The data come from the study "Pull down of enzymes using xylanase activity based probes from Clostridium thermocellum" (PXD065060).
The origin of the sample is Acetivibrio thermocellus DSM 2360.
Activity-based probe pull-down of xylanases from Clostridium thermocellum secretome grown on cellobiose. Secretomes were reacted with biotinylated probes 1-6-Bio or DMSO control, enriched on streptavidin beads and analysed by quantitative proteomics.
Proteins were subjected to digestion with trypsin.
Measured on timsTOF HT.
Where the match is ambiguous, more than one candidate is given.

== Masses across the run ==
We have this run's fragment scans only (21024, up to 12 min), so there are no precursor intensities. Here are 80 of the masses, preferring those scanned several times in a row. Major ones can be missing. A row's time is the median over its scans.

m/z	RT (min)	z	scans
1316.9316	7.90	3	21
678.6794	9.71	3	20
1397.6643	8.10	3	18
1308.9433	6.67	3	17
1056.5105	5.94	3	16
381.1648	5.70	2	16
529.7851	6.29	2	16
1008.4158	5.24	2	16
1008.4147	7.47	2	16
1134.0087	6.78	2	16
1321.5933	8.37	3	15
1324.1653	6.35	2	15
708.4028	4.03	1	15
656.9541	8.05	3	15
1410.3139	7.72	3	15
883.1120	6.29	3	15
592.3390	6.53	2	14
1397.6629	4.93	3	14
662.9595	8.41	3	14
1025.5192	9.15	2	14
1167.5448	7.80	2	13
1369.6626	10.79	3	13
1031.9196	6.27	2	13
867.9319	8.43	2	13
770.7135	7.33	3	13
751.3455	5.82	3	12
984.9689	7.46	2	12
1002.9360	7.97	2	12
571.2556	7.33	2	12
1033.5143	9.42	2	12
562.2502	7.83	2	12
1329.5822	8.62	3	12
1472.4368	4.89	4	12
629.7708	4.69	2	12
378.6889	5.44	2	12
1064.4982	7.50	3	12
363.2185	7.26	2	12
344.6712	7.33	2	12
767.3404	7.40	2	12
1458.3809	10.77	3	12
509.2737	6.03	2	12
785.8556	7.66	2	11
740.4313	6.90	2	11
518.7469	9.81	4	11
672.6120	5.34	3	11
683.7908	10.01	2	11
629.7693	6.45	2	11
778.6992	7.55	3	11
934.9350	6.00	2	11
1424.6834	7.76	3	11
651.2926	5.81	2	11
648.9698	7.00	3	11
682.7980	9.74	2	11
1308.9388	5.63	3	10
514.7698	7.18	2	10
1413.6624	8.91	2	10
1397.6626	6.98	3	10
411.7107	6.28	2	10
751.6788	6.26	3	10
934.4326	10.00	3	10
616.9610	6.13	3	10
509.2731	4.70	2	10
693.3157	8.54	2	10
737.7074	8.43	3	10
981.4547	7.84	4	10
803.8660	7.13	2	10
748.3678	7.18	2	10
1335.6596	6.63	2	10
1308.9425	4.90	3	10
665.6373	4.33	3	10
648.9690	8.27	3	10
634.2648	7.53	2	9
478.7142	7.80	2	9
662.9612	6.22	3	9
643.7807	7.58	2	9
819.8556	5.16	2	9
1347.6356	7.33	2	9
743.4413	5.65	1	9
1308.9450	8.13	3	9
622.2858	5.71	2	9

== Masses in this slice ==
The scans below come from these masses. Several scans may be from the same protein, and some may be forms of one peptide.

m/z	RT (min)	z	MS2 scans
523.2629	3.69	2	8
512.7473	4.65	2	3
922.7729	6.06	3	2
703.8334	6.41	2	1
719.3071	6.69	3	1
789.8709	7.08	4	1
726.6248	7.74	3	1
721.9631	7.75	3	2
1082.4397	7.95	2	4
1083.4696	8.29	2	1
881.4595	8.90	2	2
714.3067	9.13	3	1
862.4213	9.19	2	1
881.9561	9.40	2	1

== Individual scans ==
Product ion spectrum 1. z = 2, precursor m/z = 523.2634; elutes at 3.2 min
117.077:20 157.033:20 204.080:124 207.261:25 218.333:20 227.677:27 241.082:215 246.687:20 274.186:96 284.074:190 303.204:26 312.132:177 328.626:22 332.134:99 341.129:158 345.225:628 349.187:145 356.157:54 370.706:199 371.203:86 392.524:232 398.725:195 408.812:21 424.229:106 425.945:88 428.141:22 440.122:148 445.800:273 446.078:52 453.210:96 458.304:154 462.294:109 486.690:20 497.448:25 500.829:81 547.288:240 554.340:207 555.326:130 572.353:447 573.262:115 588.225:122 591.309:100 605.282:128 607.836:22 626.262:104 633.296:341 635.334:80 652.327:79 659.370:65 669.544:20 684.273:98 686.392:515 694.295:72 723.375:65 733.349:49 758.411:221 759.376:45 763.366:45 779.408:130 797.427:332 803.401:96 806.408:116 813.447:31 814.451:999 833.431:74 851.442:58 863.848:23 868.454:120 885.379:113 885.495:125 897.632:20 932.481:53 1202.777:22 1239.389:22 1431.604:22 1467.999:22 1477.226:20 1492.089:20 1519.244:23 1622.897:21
Likeliest peptide: C[Carbamidomethyl]AQNNIAVR
ID confidence: 99%
From: Beta-xylanase (Cthe_0912, A3DDW7)
Annotation: 274.186 is y2 | 345.225 is y3 | 458.304 is y4 | 572.353 is y5 | 686.392 is y6 | 814.451 is y7 | 885.495 is y8 | 588.225 is b5 | 555.326 is y5-NH3 | 797.427 is y7-NH3 | 868.454 is y8-NH3 | 684.273 is b6-NH3 | 204.080 is a2 | 332.134 is a3

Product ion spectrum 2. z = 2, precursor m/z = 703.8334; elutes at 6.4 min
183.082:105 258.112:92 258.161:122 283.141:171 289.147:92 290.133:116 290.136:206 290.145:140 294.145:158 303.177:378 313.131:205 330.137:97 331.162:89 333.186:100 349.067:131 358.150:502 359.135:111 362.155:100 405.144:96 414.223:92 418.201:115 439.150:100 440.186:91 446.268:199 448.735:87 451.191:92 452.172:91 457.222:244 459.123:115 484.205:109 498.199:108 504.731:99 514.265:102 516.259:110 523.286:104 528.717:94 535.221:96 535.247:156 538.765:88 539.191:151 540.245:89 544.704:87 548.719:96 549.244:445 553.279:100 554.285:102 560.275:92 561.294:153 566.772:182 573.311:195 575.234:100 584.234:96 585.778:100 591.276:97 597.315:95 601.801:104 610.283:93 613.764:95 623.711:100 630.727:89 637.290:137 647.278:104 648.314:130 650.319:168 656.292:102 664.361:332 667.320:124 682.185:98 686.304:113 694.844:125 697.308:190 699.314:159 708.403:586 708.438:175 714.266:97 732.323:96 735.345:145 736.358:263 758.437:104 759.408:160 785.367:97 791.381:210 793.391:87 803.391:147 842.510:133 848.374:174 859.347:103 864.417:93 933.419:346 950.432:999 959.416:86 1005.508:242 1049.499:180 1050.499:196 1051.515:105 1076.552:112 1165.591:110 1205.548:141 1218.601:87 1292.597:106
Likeliest peptide: GNWVSQSVMDQR
ID confidence: 99%
From: Beta-xylanase (Cthe_0912, A3DDW7)
Annotation: 303.177 is y2 | 418.201 is y3 | 549.244 is y4 | 648.314 is y5 | 735.345 is y6 | 950.432 is y8 | 1049.499 is y9 | 358.150 is b3 | 457.222 is b4 | 933.419 is y8-NH3 | 440.186 is b4-NH3 | 1050.499 is y9 13C

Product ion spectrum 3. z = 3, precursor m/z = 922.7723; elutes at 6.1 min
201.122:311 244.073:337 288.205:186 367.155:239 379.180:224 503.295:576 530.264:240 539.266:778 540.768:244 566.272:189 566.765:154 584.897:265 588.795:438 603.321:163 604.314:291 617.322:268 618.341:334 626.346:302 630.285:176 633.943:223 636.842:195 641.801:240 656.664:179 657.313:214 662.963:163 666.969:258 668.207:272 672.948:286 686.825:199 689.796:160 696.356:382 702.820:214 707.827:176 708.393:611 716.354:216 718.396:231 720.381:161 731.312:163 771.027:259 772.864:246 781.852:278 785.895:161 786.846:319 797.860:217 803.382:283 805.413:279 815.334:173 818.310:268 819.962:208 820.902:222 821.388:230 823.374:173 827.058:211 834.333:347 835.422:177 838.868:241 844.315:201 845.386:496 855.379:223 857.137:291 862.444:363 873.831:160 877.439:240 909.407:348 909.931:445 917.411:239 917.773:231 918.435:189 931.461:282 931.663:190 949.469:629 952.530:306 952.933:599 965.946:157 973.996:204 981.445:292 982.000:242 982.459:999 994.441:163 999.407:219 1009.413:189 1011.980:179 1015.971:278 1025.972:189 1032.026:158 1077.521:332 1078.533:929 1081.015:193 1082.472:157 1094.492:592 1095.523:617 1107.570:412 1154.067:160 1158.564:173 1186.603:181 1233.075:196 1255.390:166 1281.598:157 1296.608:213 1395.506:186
Likeliest peptide: SITC[Carbamidomethyl]ENEMKPDATLVQSGSTNTNIR
ID confidence: 99%
From: Beta-xylanase (Cthe_0912, A3DDW7)
Annotation: 288.205 is y2 | 503.295 is y4 | 718.396 is y6 | 805.413 is y7 | 862.444 is y8 | 949.469 is y9 | 1077.521 is y10 | 539.266 is y10++ | 588.795 is y11++ | 1233.075 is y22++ | 201.122 is b2 | 834.333 is b7 | 845.386 is b15++ | 909.407 is b16++ | 952.933 is b17++ | 981.445 is b18++ | 1296.608 is b24++ | 931.461 is y9-H2O | 530.264 is y10-H2O++ | 1158.564 is y11-H2O | 636.842 is y12-NH3++ | 786.846 is b14-H2O++ | 1015.971 is b19-H2O++

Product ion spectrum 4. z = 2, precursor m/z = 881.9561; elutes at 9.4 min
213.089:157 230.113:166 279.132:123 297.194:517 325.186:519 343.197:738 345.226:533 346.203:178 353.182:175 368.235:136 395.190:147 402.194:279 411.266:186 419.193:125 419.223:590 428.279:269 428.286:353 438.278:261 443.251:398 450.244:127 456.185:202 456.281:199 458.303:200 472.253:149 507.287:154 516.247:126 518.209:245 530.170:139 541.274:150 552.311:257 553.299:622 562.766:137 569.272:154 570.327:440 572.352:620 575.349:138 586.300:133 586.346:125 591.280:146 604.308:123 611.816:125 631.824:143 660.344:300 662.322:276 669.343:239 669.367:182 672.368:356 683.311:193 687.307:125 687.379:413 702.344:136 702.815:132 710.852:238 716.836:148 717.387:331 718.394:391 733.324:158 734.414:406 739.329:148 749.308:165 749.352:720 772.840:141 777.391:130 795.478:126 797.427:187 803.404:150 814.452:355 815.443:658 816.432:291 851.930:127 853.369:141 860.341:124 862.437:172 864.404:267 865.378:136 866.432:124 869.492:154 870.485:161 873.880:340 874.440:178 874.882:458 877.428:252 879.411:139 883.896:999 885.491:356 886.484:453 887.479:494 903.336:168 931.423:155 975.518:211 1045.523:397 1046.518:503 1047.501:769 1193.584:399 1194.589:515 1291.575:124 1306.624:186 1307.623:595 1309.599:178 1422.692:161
Against scan 1, the neutral mass is about 717.39 Da heavier. Shared peaks include that scan's y3, y4 and y5.
Likeliest peptide: AASILNFC[Carbamidomethyl]AQN[Deamidated]NIAVR
ID confidence: 95%
From: Beta-xylanase (Cthe_0912, A3DDW7)
Annotation: 345.226 is y3 | 458.303 is y4 | 572.352 is y5 | 687.379 is y6 | 815.443 is y7 | 886.484 is y8 | 1046.518 is y9 | 1193.584 is y10 | 1307.623 is y11 | 710.852 is y12++ | 230.113 is b3 | 343.197 is b4 | 456.281 is b5 | 570.327 is b6 | 717.387 is b7 | 877.428 is b8 | 702.344 is y12-NH3++ | 325.186 is b4-H2O | 438.278 is b5-H2O | 552.311 is b6-H2O | 553.299 is b6-NH3 | 931.423 is b9-NH3 | 428.286 is a5 | 1194.589 is y10 13C

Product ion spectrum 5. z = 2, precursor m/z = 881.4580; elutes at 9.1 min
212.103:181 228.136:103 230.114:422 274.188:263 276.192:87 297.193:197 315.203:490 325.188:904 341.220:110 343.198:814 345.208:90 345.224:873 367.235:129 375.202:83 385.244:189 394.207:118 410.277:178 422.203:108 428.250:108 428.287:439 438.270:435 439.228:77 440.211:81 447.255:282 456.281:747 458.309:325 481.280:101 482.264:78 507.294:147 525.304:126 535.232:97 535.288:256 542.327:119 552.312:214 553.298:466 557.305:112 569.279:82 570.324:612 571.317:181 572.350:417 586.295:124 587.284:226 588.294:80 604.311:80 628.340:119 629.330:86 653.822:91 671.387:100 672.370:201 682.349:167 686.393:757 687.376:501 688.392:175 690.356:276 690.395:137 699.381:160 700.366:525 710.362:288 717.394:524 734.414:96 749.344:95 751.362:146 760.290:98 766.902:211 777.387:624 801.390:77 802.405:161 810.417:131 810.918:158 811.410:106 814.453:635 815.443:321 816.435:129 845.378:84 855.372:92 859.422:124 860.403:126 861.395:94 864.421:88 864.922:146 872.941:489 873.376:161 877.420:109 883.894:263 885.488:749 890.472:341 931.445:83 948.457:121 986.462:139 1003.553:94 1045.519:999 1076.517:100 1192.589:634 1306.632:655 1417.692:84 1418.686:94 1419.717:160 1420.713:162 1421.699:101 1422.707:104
Relative to scan 4, this peptide measures about 1.00 Da lighter. The peaks in common include that scan's b4, b5, b6, b7, b8, y3, y4 and y5. Shifted by that mass: that scan's y6 to 686.393, y7 to 814.453, y8 to 885.488, y9 to 1045.519, y10 to 1192.589.
Likeliest peptide: AASILNFC[Carbamidomethyl]AQNNIAVR
ID confidence: 99%
From: Beta-xylanase (Cthe_0912, A3DDW7)
Annotation: 274.188 is y2 | 345.224 is y3 | 458.309 is y4 | 572.350 is y5 | 686.393 is y6 | 814.453 is y7 | 885.488 is y8 | 1045.519 is y9 | 1192.589 is y10 | 1306.632 is y11 | 653.822 is y11++ | 1419.717 is y12 | 710.362 is y12++ | 766.902 is y13++ | 810.417 is y14++ | 230.114 is b3 | 343.198 is b4 | 456.281 is b5 | 570.324 is b6 | 717.394 is b7 | 877.420 is b8 | 948.457 is b9 | 1076.517 is b10 | 1417.692 is b13 | 212.103 is b3-H2O | 325.188 is b4-H2O | 438.270 is b5-H2O | 552.312 is b6-H2O | 553.298 is b6-NH3 | 699.381 is b7-H2O | 700.366 is b7-NH3 | 860.403 is b8-NH3 | 315.203 is a4 | 428.287 is a5 | 542.327 is a6 | 872.941 is prec-NH3++ | 228.136 is int. LN | 341.220 is int. ILN | 375.202 is int. LNF | 385.244 is int. ASIL | 428.250 is int. SILN | 535.232 is int. LNFC[Carbamidomethyl] | 810.918 is y14++ 13C | 1418.686 is b13 13C | 1420.713 is y12 13C

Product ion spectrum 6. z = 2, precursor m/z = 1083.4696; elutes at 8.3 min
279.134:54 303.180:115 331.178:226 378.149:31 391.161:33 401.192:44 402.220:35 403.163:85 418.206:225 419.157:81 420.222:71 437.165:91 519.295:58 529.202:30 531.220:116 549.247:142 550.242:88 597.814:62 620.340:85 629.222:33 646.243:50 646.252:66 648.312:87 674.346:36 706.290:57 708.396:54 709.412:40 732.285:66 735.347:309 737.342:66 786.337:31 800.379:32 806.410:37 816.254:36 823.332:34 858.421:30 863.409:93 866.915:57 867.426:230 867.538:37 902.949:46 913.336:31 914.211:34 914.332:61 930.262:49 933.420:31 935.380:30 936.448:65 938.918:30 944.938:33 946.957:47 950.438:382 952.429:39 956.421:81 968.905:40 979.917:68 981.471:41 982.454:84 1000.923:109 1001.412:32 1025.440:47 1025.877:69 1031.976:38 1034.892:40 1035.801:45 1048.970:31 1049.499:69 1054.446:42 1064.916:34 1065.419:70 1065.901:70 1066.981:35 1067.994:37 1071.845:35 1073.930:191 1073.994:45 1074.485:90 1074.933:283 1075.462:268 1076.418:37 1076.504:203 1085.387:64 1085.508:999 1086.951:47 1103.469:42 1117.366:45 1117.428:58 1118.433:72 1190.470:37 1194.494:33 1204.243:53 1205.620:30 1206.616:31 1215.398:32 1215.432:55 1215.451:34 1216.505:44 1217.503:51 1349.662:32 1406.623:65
Compared with scan 2, the neutral mass is about 759.27 Da heavier. Shared peaks include scan 2's y2, y3, y4, y5, y6, y8 and y9. Shifted by that mass: scan 2's b3 to 1117.428 (b9 here), b4 to 1216.505 (b10 here).
Likeliest peptide: [Delta:H(2)C(2)]-DNFQDNGNWVSQSVMDQR
ID confidence: 85%
Other contenders: none of these, probability 15%
From: Beta-xylanase (Cthe_0912, A3DDW7)
Annotation: 303.180 is y2 | 418.206 is y3 | 549.247 is y4 | 648.312 is y5 | 735.347 is y6 | 863.409 is y7 | 950.438 is y8 | 1049.499 is y9 | 403.163 is b3 | 531.220 is b4 | 646.243 is b5 | 1117.428 is b9 | 1216.505 is b10 | 933.420 is y8-NH3 | 629.222 is b5-NH3 | 913.336 is b8-H2O | 914.332 is b8-NH3 | 1074.485 is prec-H2O++ | 391.161 is int. FQD | 1118.433 is b9 13C | 1217.503 is b10 13C

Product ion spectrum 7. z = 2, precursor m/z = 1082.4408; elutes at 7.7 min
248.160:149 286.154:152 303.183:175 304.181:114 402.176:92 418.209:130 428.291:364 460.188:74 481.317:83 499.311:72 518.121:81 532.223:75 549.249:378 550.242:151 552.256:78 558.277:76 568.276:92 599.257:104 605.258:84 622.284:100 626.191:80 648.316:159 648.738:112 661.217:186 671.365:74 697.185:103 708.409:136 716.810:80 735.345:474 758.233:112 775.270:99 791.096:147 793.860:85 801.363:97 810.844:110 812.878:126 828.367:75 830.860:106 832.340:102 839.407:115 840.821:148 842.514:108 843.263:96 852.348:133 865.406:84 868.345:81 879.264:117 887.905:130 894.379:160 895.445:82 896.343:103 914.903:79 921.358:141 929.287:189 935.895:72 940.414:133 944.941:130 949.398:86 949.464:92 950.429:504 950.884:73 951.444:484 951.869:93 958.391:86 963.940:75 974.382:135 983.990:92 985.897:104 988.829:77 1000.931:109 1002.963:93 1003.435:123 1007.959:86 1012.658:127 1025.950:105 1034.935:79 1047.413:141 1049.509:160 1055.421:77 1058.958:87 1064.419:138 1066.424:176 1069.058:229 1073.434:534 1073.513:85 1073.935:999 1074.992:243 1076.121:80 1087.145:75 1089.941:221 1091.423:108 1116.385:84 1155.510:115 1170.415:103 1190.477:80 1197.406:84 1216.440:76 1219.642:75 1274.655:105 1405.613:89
Compared with scan 6, the neutral mass is about 2.06 Da lighter. Recurring here: scan 6's y2, y3, y4, y5, y6, y8 and y9.
Likeliest peptide: DNFQDNGNWVSQSVMDQR and an aluminium ion in place of three protons (+23.958 Da), position not fixed by the fragments
ID confidence: 90%
From: Beta-xylanase (Cthe_0912, A3DDW7)
Annotation: 303.183 is y2 | 418.209 is y3 | 549.249 is y4 | 648.316 is y5 | 735.345 is y6 | 950.429 is y8 | 1049.509 is y9 | 758.233 is b6 | 929.287 is b8 | 286.154 is y2-NH3 | 532.223 is y4-NH3 | 1197.406 is b10-NH3 | 1073.434 is prec-H2O++ | 1073.935 is prec-NH3++

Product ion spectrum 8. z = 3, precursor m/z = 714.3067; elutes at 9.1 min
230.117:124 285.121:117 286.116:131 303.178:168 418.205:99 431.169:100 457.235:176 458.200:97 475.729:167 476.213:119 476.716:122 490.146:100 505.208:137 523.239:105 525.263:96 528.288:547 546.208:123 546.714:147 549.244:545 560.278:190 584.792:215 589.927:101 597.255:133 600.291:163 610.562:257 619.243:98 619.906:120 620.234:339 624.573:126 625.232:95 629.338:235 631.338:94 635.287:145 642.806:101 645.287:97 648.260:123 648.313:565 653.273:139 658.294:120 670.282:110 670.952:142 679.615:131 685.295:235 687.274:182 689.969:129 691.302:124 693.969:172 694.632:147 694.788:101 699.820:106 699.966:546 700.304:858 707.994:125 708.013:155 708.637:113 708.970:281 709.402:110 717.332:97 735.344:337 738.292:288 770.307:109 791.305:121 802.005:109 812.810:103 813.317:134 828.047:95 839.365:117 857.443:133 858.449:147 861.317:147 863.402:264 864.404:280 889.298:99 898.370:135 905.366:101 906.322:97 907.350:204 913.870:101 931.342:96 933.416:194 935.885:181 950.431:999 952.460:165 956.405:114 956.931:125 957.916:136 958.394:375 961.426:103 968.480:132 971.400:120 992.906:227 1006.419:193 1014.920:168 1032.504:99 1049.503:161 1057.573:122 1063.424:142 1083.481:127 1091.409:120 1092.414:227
Compared with scan 7, the neutral mass is about 22.97 Da lighter. Shared peaks include scan 7's y2, y3, y4, y5, y6, y8 and y9. Moved by the same mass: that scan's b8 to 906.322.
Likeliest peptide: DNFQDN[Deamidated]GNWVSQSVMDQR
ID confidence: 75%
Other contenders: DNFQDNGN[Deamidated]WVSQSVMDQR, probability 20%
From: Beta-xylanase (Cthe_0912, A3DDW7)
Annotation (first sequence): 303.178 is y2 | 418.205 is y3 | 549.244 is y4 | 648.313 is y5 | 735.344 is y6 | 863.402 is y7 | 950.431 is y8 | 475.729 is y8++ | 1049.503 is y9 | 525.263 is y9++ | 956.405 is y16++ | 505.208 is b4 | 620.234 is b5 | 906.322 is b8 | 1092.414 is b9 | 717.332 is y6-H2O | 933.416 is y8-NH3 | 889.298 is b8-NH3 | 708.637 is prec-NH3+++ | 708.970 is prec-NH3+++ 13C | 864.404 is y7 13C

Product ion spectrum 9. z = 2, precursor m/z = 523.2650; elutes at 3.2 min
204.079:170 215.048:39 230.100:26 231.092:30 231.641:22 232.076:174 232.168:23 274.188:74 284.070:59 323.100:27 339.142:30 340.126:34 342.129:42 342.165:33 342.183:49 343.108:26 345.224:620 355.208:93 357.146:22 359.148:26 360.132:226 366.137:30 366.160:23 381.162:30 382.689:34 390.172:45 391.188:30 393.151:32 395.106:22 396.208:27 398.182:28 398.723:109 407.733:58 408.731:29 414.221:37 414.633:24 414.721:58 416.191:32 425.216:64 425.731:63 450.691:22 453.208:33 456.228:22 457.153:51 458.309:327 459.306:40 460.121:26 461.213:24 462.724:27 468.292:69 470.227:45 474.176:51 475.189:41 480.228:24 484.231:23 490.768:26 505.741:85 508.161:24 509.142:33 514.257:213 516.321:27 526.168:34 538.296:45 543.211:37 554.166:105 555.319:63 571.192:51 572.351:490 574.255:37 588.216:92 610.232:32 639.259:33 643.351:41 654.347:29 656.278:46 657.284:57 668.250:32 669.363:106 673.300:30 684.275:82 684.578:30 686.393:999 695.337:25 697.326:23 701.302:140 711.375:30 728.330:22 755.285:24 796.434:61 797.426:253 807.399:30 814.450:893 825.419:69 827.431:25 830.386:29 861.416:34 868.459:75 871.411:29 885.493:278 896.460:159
Same precursor as scan 1 and at about the same time. Recurring here: that scan's b5, y2, y3, y4, y5, y6, y7 and y8.
Likeliest peptide: C[Carbamidomethyl]AQNNIAVR
ID confidence: 99%
From: Beta-xylanase (Cthe_0912, A3DDW7)
Annotation: 274.188 is y2 | 345.224 is y3 | 458.309 is y4 | 572.351 is y5 | 686.393 is y6 | 814.450 is y7 | 407.733 is y7++ | 885.493 is y8 | 232.076 is b2 | 360.132 is b3 | 474.176 is b4 | 588.216 is b5 | 701.302 is b6 | 871.411 is b8 | 555.319 is y5-NH3 | 669.363 is y6-NH3 | 797.426 is y7-NH3 | 868.459 is y8-NH3 | 342.129 is b3-H2O | 343.108 is b3-NH3 | 457.153 is b4-NH3 | 571.192 is b5-NH3 | 684.275 is b6-NH3 | 204.079 is a2 | 514.257 is prec-H2O++

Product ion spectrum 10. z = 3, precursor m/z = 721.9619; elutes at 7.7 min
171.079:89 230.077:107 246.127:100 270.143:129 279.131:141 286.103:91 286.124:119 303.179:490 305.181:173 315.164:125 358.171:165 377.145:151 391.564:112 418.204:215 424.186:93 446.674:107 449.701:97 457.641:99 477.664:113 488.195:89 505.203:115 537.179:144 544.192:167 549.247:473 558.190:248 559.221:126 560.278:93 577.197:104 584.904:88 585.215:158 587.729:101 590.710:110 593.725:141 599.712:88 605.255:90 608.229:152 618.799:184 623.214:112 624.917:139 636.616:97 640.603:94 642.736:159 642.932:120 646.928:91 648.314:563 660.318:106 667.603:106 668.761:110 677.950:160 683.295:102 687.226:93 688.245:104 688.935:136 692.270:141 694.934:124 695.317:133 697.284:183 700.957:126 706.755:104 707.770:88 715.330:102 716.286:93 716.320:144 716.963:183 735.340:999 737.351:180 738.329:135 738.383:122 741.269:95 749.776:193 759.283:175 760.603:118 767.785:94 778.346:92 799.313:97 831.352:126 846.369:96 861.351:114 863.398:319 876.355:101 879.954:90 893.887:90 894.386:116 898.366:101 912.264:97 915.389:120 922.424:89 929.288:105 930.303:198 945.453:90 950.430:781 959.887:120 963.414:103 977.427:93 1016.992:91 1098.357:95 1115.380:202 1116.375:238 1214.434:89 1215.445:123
Same neutral mass as scan 7, at another charge and at about the same time. A modification may sit on another residue here, which would move the fragments between the two sites. The peaks in common include scan 7's b8, y2, y3, y4, y5, y6 and y8.
Likeliest peptide: DNFQDNGNWVSQSVMDQR with an aluminium ion in place of three protons (+23.958 Da) (unlocalised)
ID confidence: 90%
From: Beta-xylanase (Cthe_0912, A3DDW7)
Annotation: 303.179 is y2 | 418.204 is y3 | 549.247 is y4 | 648.314 is y5 | 735.340 is y6 | 863.398 is y7 | 950.430 is y8 | 894.386 is y15++ | 230.077 is b2 | 377.145 is b3 | 505.203 is b4 | 929.288 is b8 | 1115.380 is b9 | 1214.434 is b10 | 846.369 is y7-NH3 | 695.317 is y12-NH3++ | 912.264 is b8-NH3 | 1098.357 is b9-NH3 | 716.286 is prec-NH3+++ | 315.164 is int. VSQ | 1116.375 is b9 13C | 1215.445 is b10 13C

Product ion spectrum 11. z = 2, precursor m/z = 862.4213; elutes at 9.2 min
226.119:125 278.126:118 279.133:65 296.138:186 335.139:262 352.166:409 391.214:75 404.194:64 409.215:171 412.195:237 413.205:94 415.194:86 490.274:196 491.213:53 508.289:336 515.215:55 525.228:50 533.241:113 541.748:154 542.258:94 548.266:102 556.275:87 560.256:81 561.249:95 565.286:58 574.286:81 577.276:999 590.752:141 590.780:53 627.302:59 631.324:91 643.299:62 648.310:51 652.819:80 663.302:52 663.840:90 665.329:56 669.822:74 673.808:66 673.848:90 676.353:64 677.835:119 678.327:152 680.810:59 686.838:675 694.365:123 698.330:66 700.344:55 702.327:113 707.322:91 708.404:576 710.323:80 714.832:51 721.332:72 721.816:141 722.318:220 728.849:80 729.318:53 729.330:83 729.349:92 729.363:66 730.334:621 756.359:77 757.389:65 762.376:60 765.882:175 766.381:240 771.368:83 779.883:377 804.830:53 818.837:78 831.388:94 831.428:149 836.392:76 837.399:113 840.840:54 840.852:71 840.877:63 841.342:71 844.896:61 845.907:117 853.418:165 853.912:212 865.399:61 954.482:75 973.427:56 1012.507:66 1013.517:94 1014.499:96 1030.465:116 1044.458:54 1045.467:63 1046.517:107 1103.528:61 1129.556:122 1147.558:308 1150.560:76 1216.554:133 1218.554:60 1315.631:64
Likeliest peptide: GHTLVWHSQTPQWF
ID confidence: 99%
From: Beta-xylanase (Cthe_0912, A3DDW7)
Annotation: 352.166 is y2 | 577.276 is y4 | 678.327 is y5 | 1030.465 is y8 | 1216.554 is y9 | 1315.631 is y10 | 296.138 is b3 | 409.215 is b4 | 508.289 is b5 | 694.365 is b6 | 831.428 is b7 | 1046.517 is b9 | 1147.558 is b10 | 574.286 is b10++ | 686.838 is b12++ | 779.883 is b13++ | 560.256 is y4-NH3 | 278.126 is b3-H2O | 391.214 is b4-H2O | 490.274 is b5-H2O | 676.353 is b6-H2O | 1129.556 is b10-H2O | 565.286 is b10-H2O++ | 677.835 is b12-H2O++ | 771.368 is b13-NH3++ | 853.418 is prec-H2O++ | 853.912 is prec-NH3++ | 226.119 is int. PQ | 412.195 is int. PQW

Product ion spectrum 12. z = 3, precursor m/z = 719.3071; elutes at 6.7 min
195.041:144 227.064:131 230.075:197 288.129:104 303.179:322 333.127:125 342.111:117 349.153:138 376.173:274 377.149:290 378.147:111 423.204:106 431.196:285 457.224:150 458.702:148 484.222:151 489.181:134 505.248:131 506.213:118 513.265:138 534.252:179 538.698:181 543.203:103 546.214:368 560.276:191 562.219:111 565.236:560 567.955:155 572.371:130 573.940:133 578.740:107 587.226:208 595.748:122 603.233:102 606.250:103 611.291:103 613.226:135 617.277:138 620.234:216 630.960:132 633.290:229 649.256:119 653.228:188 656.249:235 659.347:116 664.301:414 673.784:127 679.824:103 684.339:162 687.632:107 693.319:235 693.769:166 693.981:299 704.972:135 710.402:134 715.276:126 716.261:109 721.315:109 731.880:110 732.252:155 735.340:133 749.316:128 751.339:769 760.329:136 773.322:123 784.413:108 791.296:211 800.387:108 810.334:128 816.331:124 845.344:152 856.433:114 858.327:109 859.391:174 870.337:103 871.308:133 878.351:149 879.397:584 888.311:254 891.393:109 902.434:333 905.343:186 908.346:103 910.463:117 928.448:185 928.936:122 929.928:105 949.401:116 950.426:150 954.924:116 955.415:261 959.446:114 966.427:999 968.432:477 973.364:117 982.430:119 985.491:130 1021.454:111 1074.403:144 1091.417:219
Relative to scan 10, this peptide measures about 7.96 Da lighter. Shared peaks include scan 10's b2, b3 and y2.
Likeliest peptide: DNFQDNGNWVSQSVM[Oxidation]DQR
ID confidence: 99%
From: Beta-xylanase (Cthe_0912, A3DDW7)
Annotation: 303.179 is y2 | 565.236 is y4 | 664.301 is y5 | 751.339 is y6 | 376.173 is y6++ | 879.397 is y7 | 966.427 is y8 | 230.075 is b2 | 377.149 is b3 | 620.234 is b5 | 791.296 is b7 | 905.343 is b8 | 1091.417 is b9 | 431.196 is y7-H2O++ | 902.434 is y8-CH4SO | 949.401 is y8-NH3 | 617.277 is y10-H2O++ | 760.329 is y13-NH3++ | 954.924 is y16-H2O++ | 955.415 is y16-NH3++ | 716.261 is b6-H2O | 888.311 is b8-NH3 | 1074.403 is b9-NH3 | 349.153 is a3

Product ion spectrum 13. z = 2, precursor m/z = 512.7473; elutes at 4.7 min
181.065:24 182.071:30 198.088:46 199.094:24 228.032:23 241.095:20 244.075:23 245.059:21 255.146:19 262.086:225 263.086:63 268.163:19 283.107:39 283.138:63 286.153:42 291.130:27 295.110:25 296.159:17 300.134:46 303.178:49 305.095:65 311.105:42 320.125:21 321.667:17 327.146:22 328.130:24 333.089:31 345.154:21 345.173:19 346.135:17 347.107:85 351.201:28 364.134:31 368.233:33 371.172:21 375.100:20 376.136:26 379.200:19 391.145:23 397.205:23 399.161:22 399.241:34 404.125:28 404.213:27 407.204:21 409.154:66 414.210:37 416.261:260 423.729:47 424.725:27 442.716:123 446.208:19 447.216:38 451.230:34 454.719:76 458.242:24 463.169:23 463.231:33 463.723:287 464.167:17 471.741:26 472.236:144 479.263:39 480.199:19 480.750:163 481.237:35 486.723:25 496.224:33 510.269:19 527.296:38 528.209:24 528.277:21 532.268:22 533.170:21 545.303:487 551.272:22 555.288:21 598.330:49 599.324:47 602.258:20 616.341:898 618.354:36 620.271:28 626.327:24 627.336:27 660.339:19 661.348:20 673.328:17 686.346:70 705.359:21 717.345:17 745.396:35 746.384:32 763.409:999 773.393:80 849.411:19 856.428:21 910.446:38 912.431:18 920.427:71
Likeliest peptide: NM[Oxidation]FAEIQR
ID confidence: 99%
From: Beta-xylanase (Cthe_0912, A3DDW7)
Annotation: 303.178 is y2 | 416.261 is y3 | 545.303 is y4 | 616.341 is y5 | 763.409 is y6 | 910.446 is y7 | 262.086 is b2 | 409.154 is b3 | 286.153 is y2-NH3 | 399.241 is y3-NH3 | 527.296 is y4-H2O | 528.277 is y4-NH3 | 598.330 is y5-H2O | 745.396 is y6-H2O | 746.384 is y6-NH3 | 447.216 is y7-NH3++ | 198.088 is b2-CH4SO | 244.075 is b2-H2O | 245.059 is b2-NH3 | 345.154 is b3-CH4SO | 391.145 is b3-H2O | 463.169 is b4-NH3 | 480.750 is prec-CH4SO++ | 295.110 is int. M[Oxidation]F

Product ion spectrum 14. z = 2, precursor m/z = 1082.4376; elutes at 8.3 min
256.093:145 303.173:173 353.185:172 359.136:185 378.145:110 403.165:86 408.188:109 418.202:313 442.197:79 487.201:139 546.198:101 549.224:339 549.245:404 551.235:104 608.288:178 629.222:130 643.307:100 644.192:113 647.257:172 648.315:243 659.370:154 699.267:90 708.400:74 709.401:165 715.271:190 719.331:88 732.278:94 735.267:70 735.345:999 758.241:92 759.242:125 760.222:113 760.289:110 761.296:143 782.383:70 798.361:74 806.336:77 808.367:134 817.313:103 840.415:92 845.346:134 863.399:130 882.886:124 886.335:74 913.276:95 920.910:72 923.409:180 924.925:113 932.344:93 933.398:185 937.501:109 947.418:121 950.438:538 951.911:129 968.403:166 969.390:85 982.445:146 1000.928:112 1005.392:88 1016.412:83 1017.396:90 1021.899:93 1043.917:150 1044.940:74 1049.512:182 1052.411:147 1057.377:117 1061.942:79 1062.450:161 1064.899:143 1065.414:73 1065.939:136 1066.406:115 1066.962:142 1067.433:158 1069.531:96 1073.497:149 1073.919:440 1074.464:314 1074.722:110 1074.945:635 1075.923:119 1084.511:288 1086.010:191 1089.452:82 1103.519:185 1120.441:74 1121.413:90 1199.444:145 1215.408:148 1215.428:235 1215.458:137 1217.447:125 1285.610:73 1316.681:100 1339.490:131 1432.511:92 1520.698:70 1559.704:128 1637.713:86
Same neutral mass as scan 10, at another charge. Recurring here: that scan's y2, y3, y4, y5, y6, y7 and y8.
Likeliest peptide: DNFQDNGNWVSQSVMDQR with an aluminium ion in place of three protons (+23.958 Da) (unlocalised)
ID confidence: 90%
From: Beta-xylanase (Cthe_0912, A3DDW7)
Annotation: 303.173 is y2 | 418.202 is y3 | 549.245 is y4 | 648.315 is y5 | 735.345 is y6 | 863.399 is y7 | 950.438 is y8 | 1049.512 is y9 | 1520.698 is y13 | 644.192 is b5 | 758.241 is b6 | 933.398 is y8-NH3 | 1016.412 is y17-NH3++ | 359.136 is b3-H2O | 487.201 is b4-H2O | 1073.919 is prec-NH3++

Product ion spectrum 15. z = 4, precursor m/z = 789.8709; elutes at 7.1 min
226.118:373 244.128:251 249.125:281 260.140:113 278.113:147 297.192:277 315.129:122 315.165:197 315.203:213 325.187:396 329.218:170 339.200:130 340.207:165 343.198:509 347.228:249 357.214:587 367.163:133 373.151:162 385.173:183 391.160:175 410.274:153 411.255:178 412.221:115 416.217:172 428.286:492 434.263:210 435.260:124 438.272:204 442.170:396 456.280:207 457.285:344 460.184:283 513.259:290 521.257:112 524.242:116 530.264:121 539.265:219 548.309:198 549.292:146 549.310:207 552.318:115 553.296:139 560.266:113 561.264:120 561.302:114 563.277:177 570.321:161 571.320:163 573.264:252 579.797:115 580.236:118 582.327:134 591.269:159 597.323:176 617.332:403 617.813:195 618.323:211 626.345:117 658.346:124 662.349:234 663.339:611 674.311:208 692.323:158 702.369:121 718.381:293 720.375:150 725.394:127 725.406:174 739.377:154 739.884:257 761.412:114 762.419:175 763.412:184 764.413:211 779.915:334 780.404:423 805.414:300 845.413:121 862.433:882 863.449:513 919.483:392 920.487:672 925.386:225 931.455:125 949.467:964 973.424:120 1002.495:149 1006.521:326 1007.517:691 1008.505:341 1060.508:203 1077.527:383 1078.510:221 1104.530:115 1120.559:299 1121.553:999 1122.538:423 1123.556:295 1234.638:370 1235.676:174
Relative to scan 3, this peptide measures about 390.16 Da heavier. The peaks in common include scan 3's y6, y7, y8, y9, y10 and y10++. Shifted by that mass: that scan's b2 to 591.269 (b5 here).
Likeliest peptide: EFNSITC[Carbamidomethyl]ENEMKPDATLVQSGSTNTNIR
ID confidence: 90%
From: Beta-xylanase (Cthe_0912, A3DDW7)
Annotation: 617.332 is y5 | 718.381 is y6 | 805.414 is y7 | 862.433 is y8 | 949.467 is y9 | 1077.527 is y10 | 539.265 is y10++ | 391.160 is b3 | 591.269 is b5 | 692.323 is b6 | 845.413 is y8-NH3 | 931.455 is y9-H2O | 1060.508 is y10-NH3 | 530.264 is y10-H2O++ | 579.797 is y11-H2O++ | 373.151 is b3-H2O | 460.184 is b4-H2O | 573.264 is b5-H2O | 674.311 is b6-H2O | 925.386 is b16-H2O++ | 249.125 is a2 | 563.277 is a5 | 315.165 is int. NSI | 385.173 is int. PDAT | 597.323 is int. PDATLV
Looks chimeric with: VGSVLNSGTVNNSSIK [z=2] - 244.128 is b3 | 343.198 is b4 | 347.228 is y3 | 456.280 is b5 | 570.321 is b6 | 662.349 is y6 | 761.412 is y7 | 919.483 is y9 | 1120.559 is y11

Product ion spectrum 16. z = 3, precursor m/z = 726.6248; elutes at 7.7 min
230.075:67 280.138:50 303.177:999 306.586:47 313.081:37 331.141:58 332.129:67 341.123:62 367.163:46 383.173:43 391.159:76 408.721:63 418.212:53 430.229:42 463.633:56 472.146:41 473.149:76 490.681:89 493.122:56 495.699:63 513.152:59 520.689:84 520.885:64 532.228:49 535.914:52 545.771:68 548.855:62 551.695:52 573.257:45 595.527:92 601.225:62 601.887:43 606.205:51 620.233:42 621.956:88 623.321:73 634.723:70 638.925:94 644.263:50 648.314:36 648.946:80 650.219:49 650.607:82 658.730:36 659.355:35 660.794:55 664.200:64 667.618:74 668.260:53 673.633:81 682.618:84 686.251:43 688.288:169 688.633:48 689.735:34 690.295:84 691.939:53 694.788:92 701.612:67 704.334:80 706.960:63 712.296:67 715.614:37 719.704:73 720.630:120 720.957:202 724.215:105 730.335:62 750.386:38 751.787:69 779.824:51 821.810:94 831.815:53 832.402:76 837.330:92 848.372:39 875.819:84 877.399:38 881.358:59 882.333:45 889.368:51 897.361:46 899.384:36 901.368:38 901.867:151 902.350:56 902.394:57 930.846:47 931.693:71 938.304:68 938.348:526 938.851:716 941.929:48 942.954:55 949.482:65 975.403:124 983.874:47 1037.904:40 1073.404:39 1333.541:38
Likeliest peptide: unidentified

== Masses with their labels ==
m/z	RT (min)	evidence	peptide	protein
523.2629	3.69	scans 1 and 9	C[Carbamidomethyl]AQNNIAVR	Beta-xylanase (A3DDW7)
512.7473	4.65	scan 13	NM[Oxidation]FAEIQR	Beta-xylanase (A3DDW7)
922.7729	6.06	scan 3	SITC[Carbamidomethyl]ENEMKPDATLVQSGSTNTNIR	Beta-xylanase (A3DDW7)
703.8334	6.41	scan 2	GNWVSQSVMDQR	Beta-xylanase (A3DDW7)
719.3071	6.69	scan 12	DNFQDNGNWVSQSVM[Oxidation]DQR	Beta-xylanase (A3DDW7)
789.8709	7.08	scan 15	EFNSITC[Carbamidomethyl]ENEMKPDATLVQSGSTNTNIR	Beta-xylanase (A3DDW7)
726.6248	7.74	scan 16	unlabelled	-
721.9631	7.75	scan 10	DNFQDNGNWVSQSVMDQR and an aluminium ion in place of three protons (+23.958 Da), position not fixed by the fragments	Beta-xylanase (A3DDW7)
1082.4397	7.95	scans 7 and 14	DNFQDNGNWVSQSVMDQR plus an aluminium ion in place of three protons (+23.958 Da), site not determined	Beta-xylanase (A3DDW7)
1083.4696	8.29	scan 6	[Delta:H(2)C(2)]-DNFQDNGNWVSQSVMDQR	Beta-xylanase (A3DDW7)
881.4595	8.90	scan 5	AASILNFC[Carbamidomethyl]AQNNIAVR	Beta-xylanase (A3DDW7)
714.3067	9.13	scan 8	DNFQDN[Deamidated]GNWVSQSVMDQR (site uncertain)	Beta-xylanase (A3DDW7)
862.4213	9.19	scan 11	GHTLVWHSQTPQWF	Beta-xylanase (A3DDW7)
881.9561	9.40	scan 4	AASILNFC[Carbamidomethyl]AQN[Deamidated]NIAVR	Beta-xylanase (A3DDW7)

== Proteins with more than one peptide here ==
- Scans 1, 2, 3, 4, 5, 6, 7, 8, 9, 10, 11, 12, 13, 14 and 15: 8 peptides of Beta-xylanase (Cthe_0912, A3DDW7). These scans cover residues 226-253, 259-288, 291-308 and 315-322 of its 1077 residues.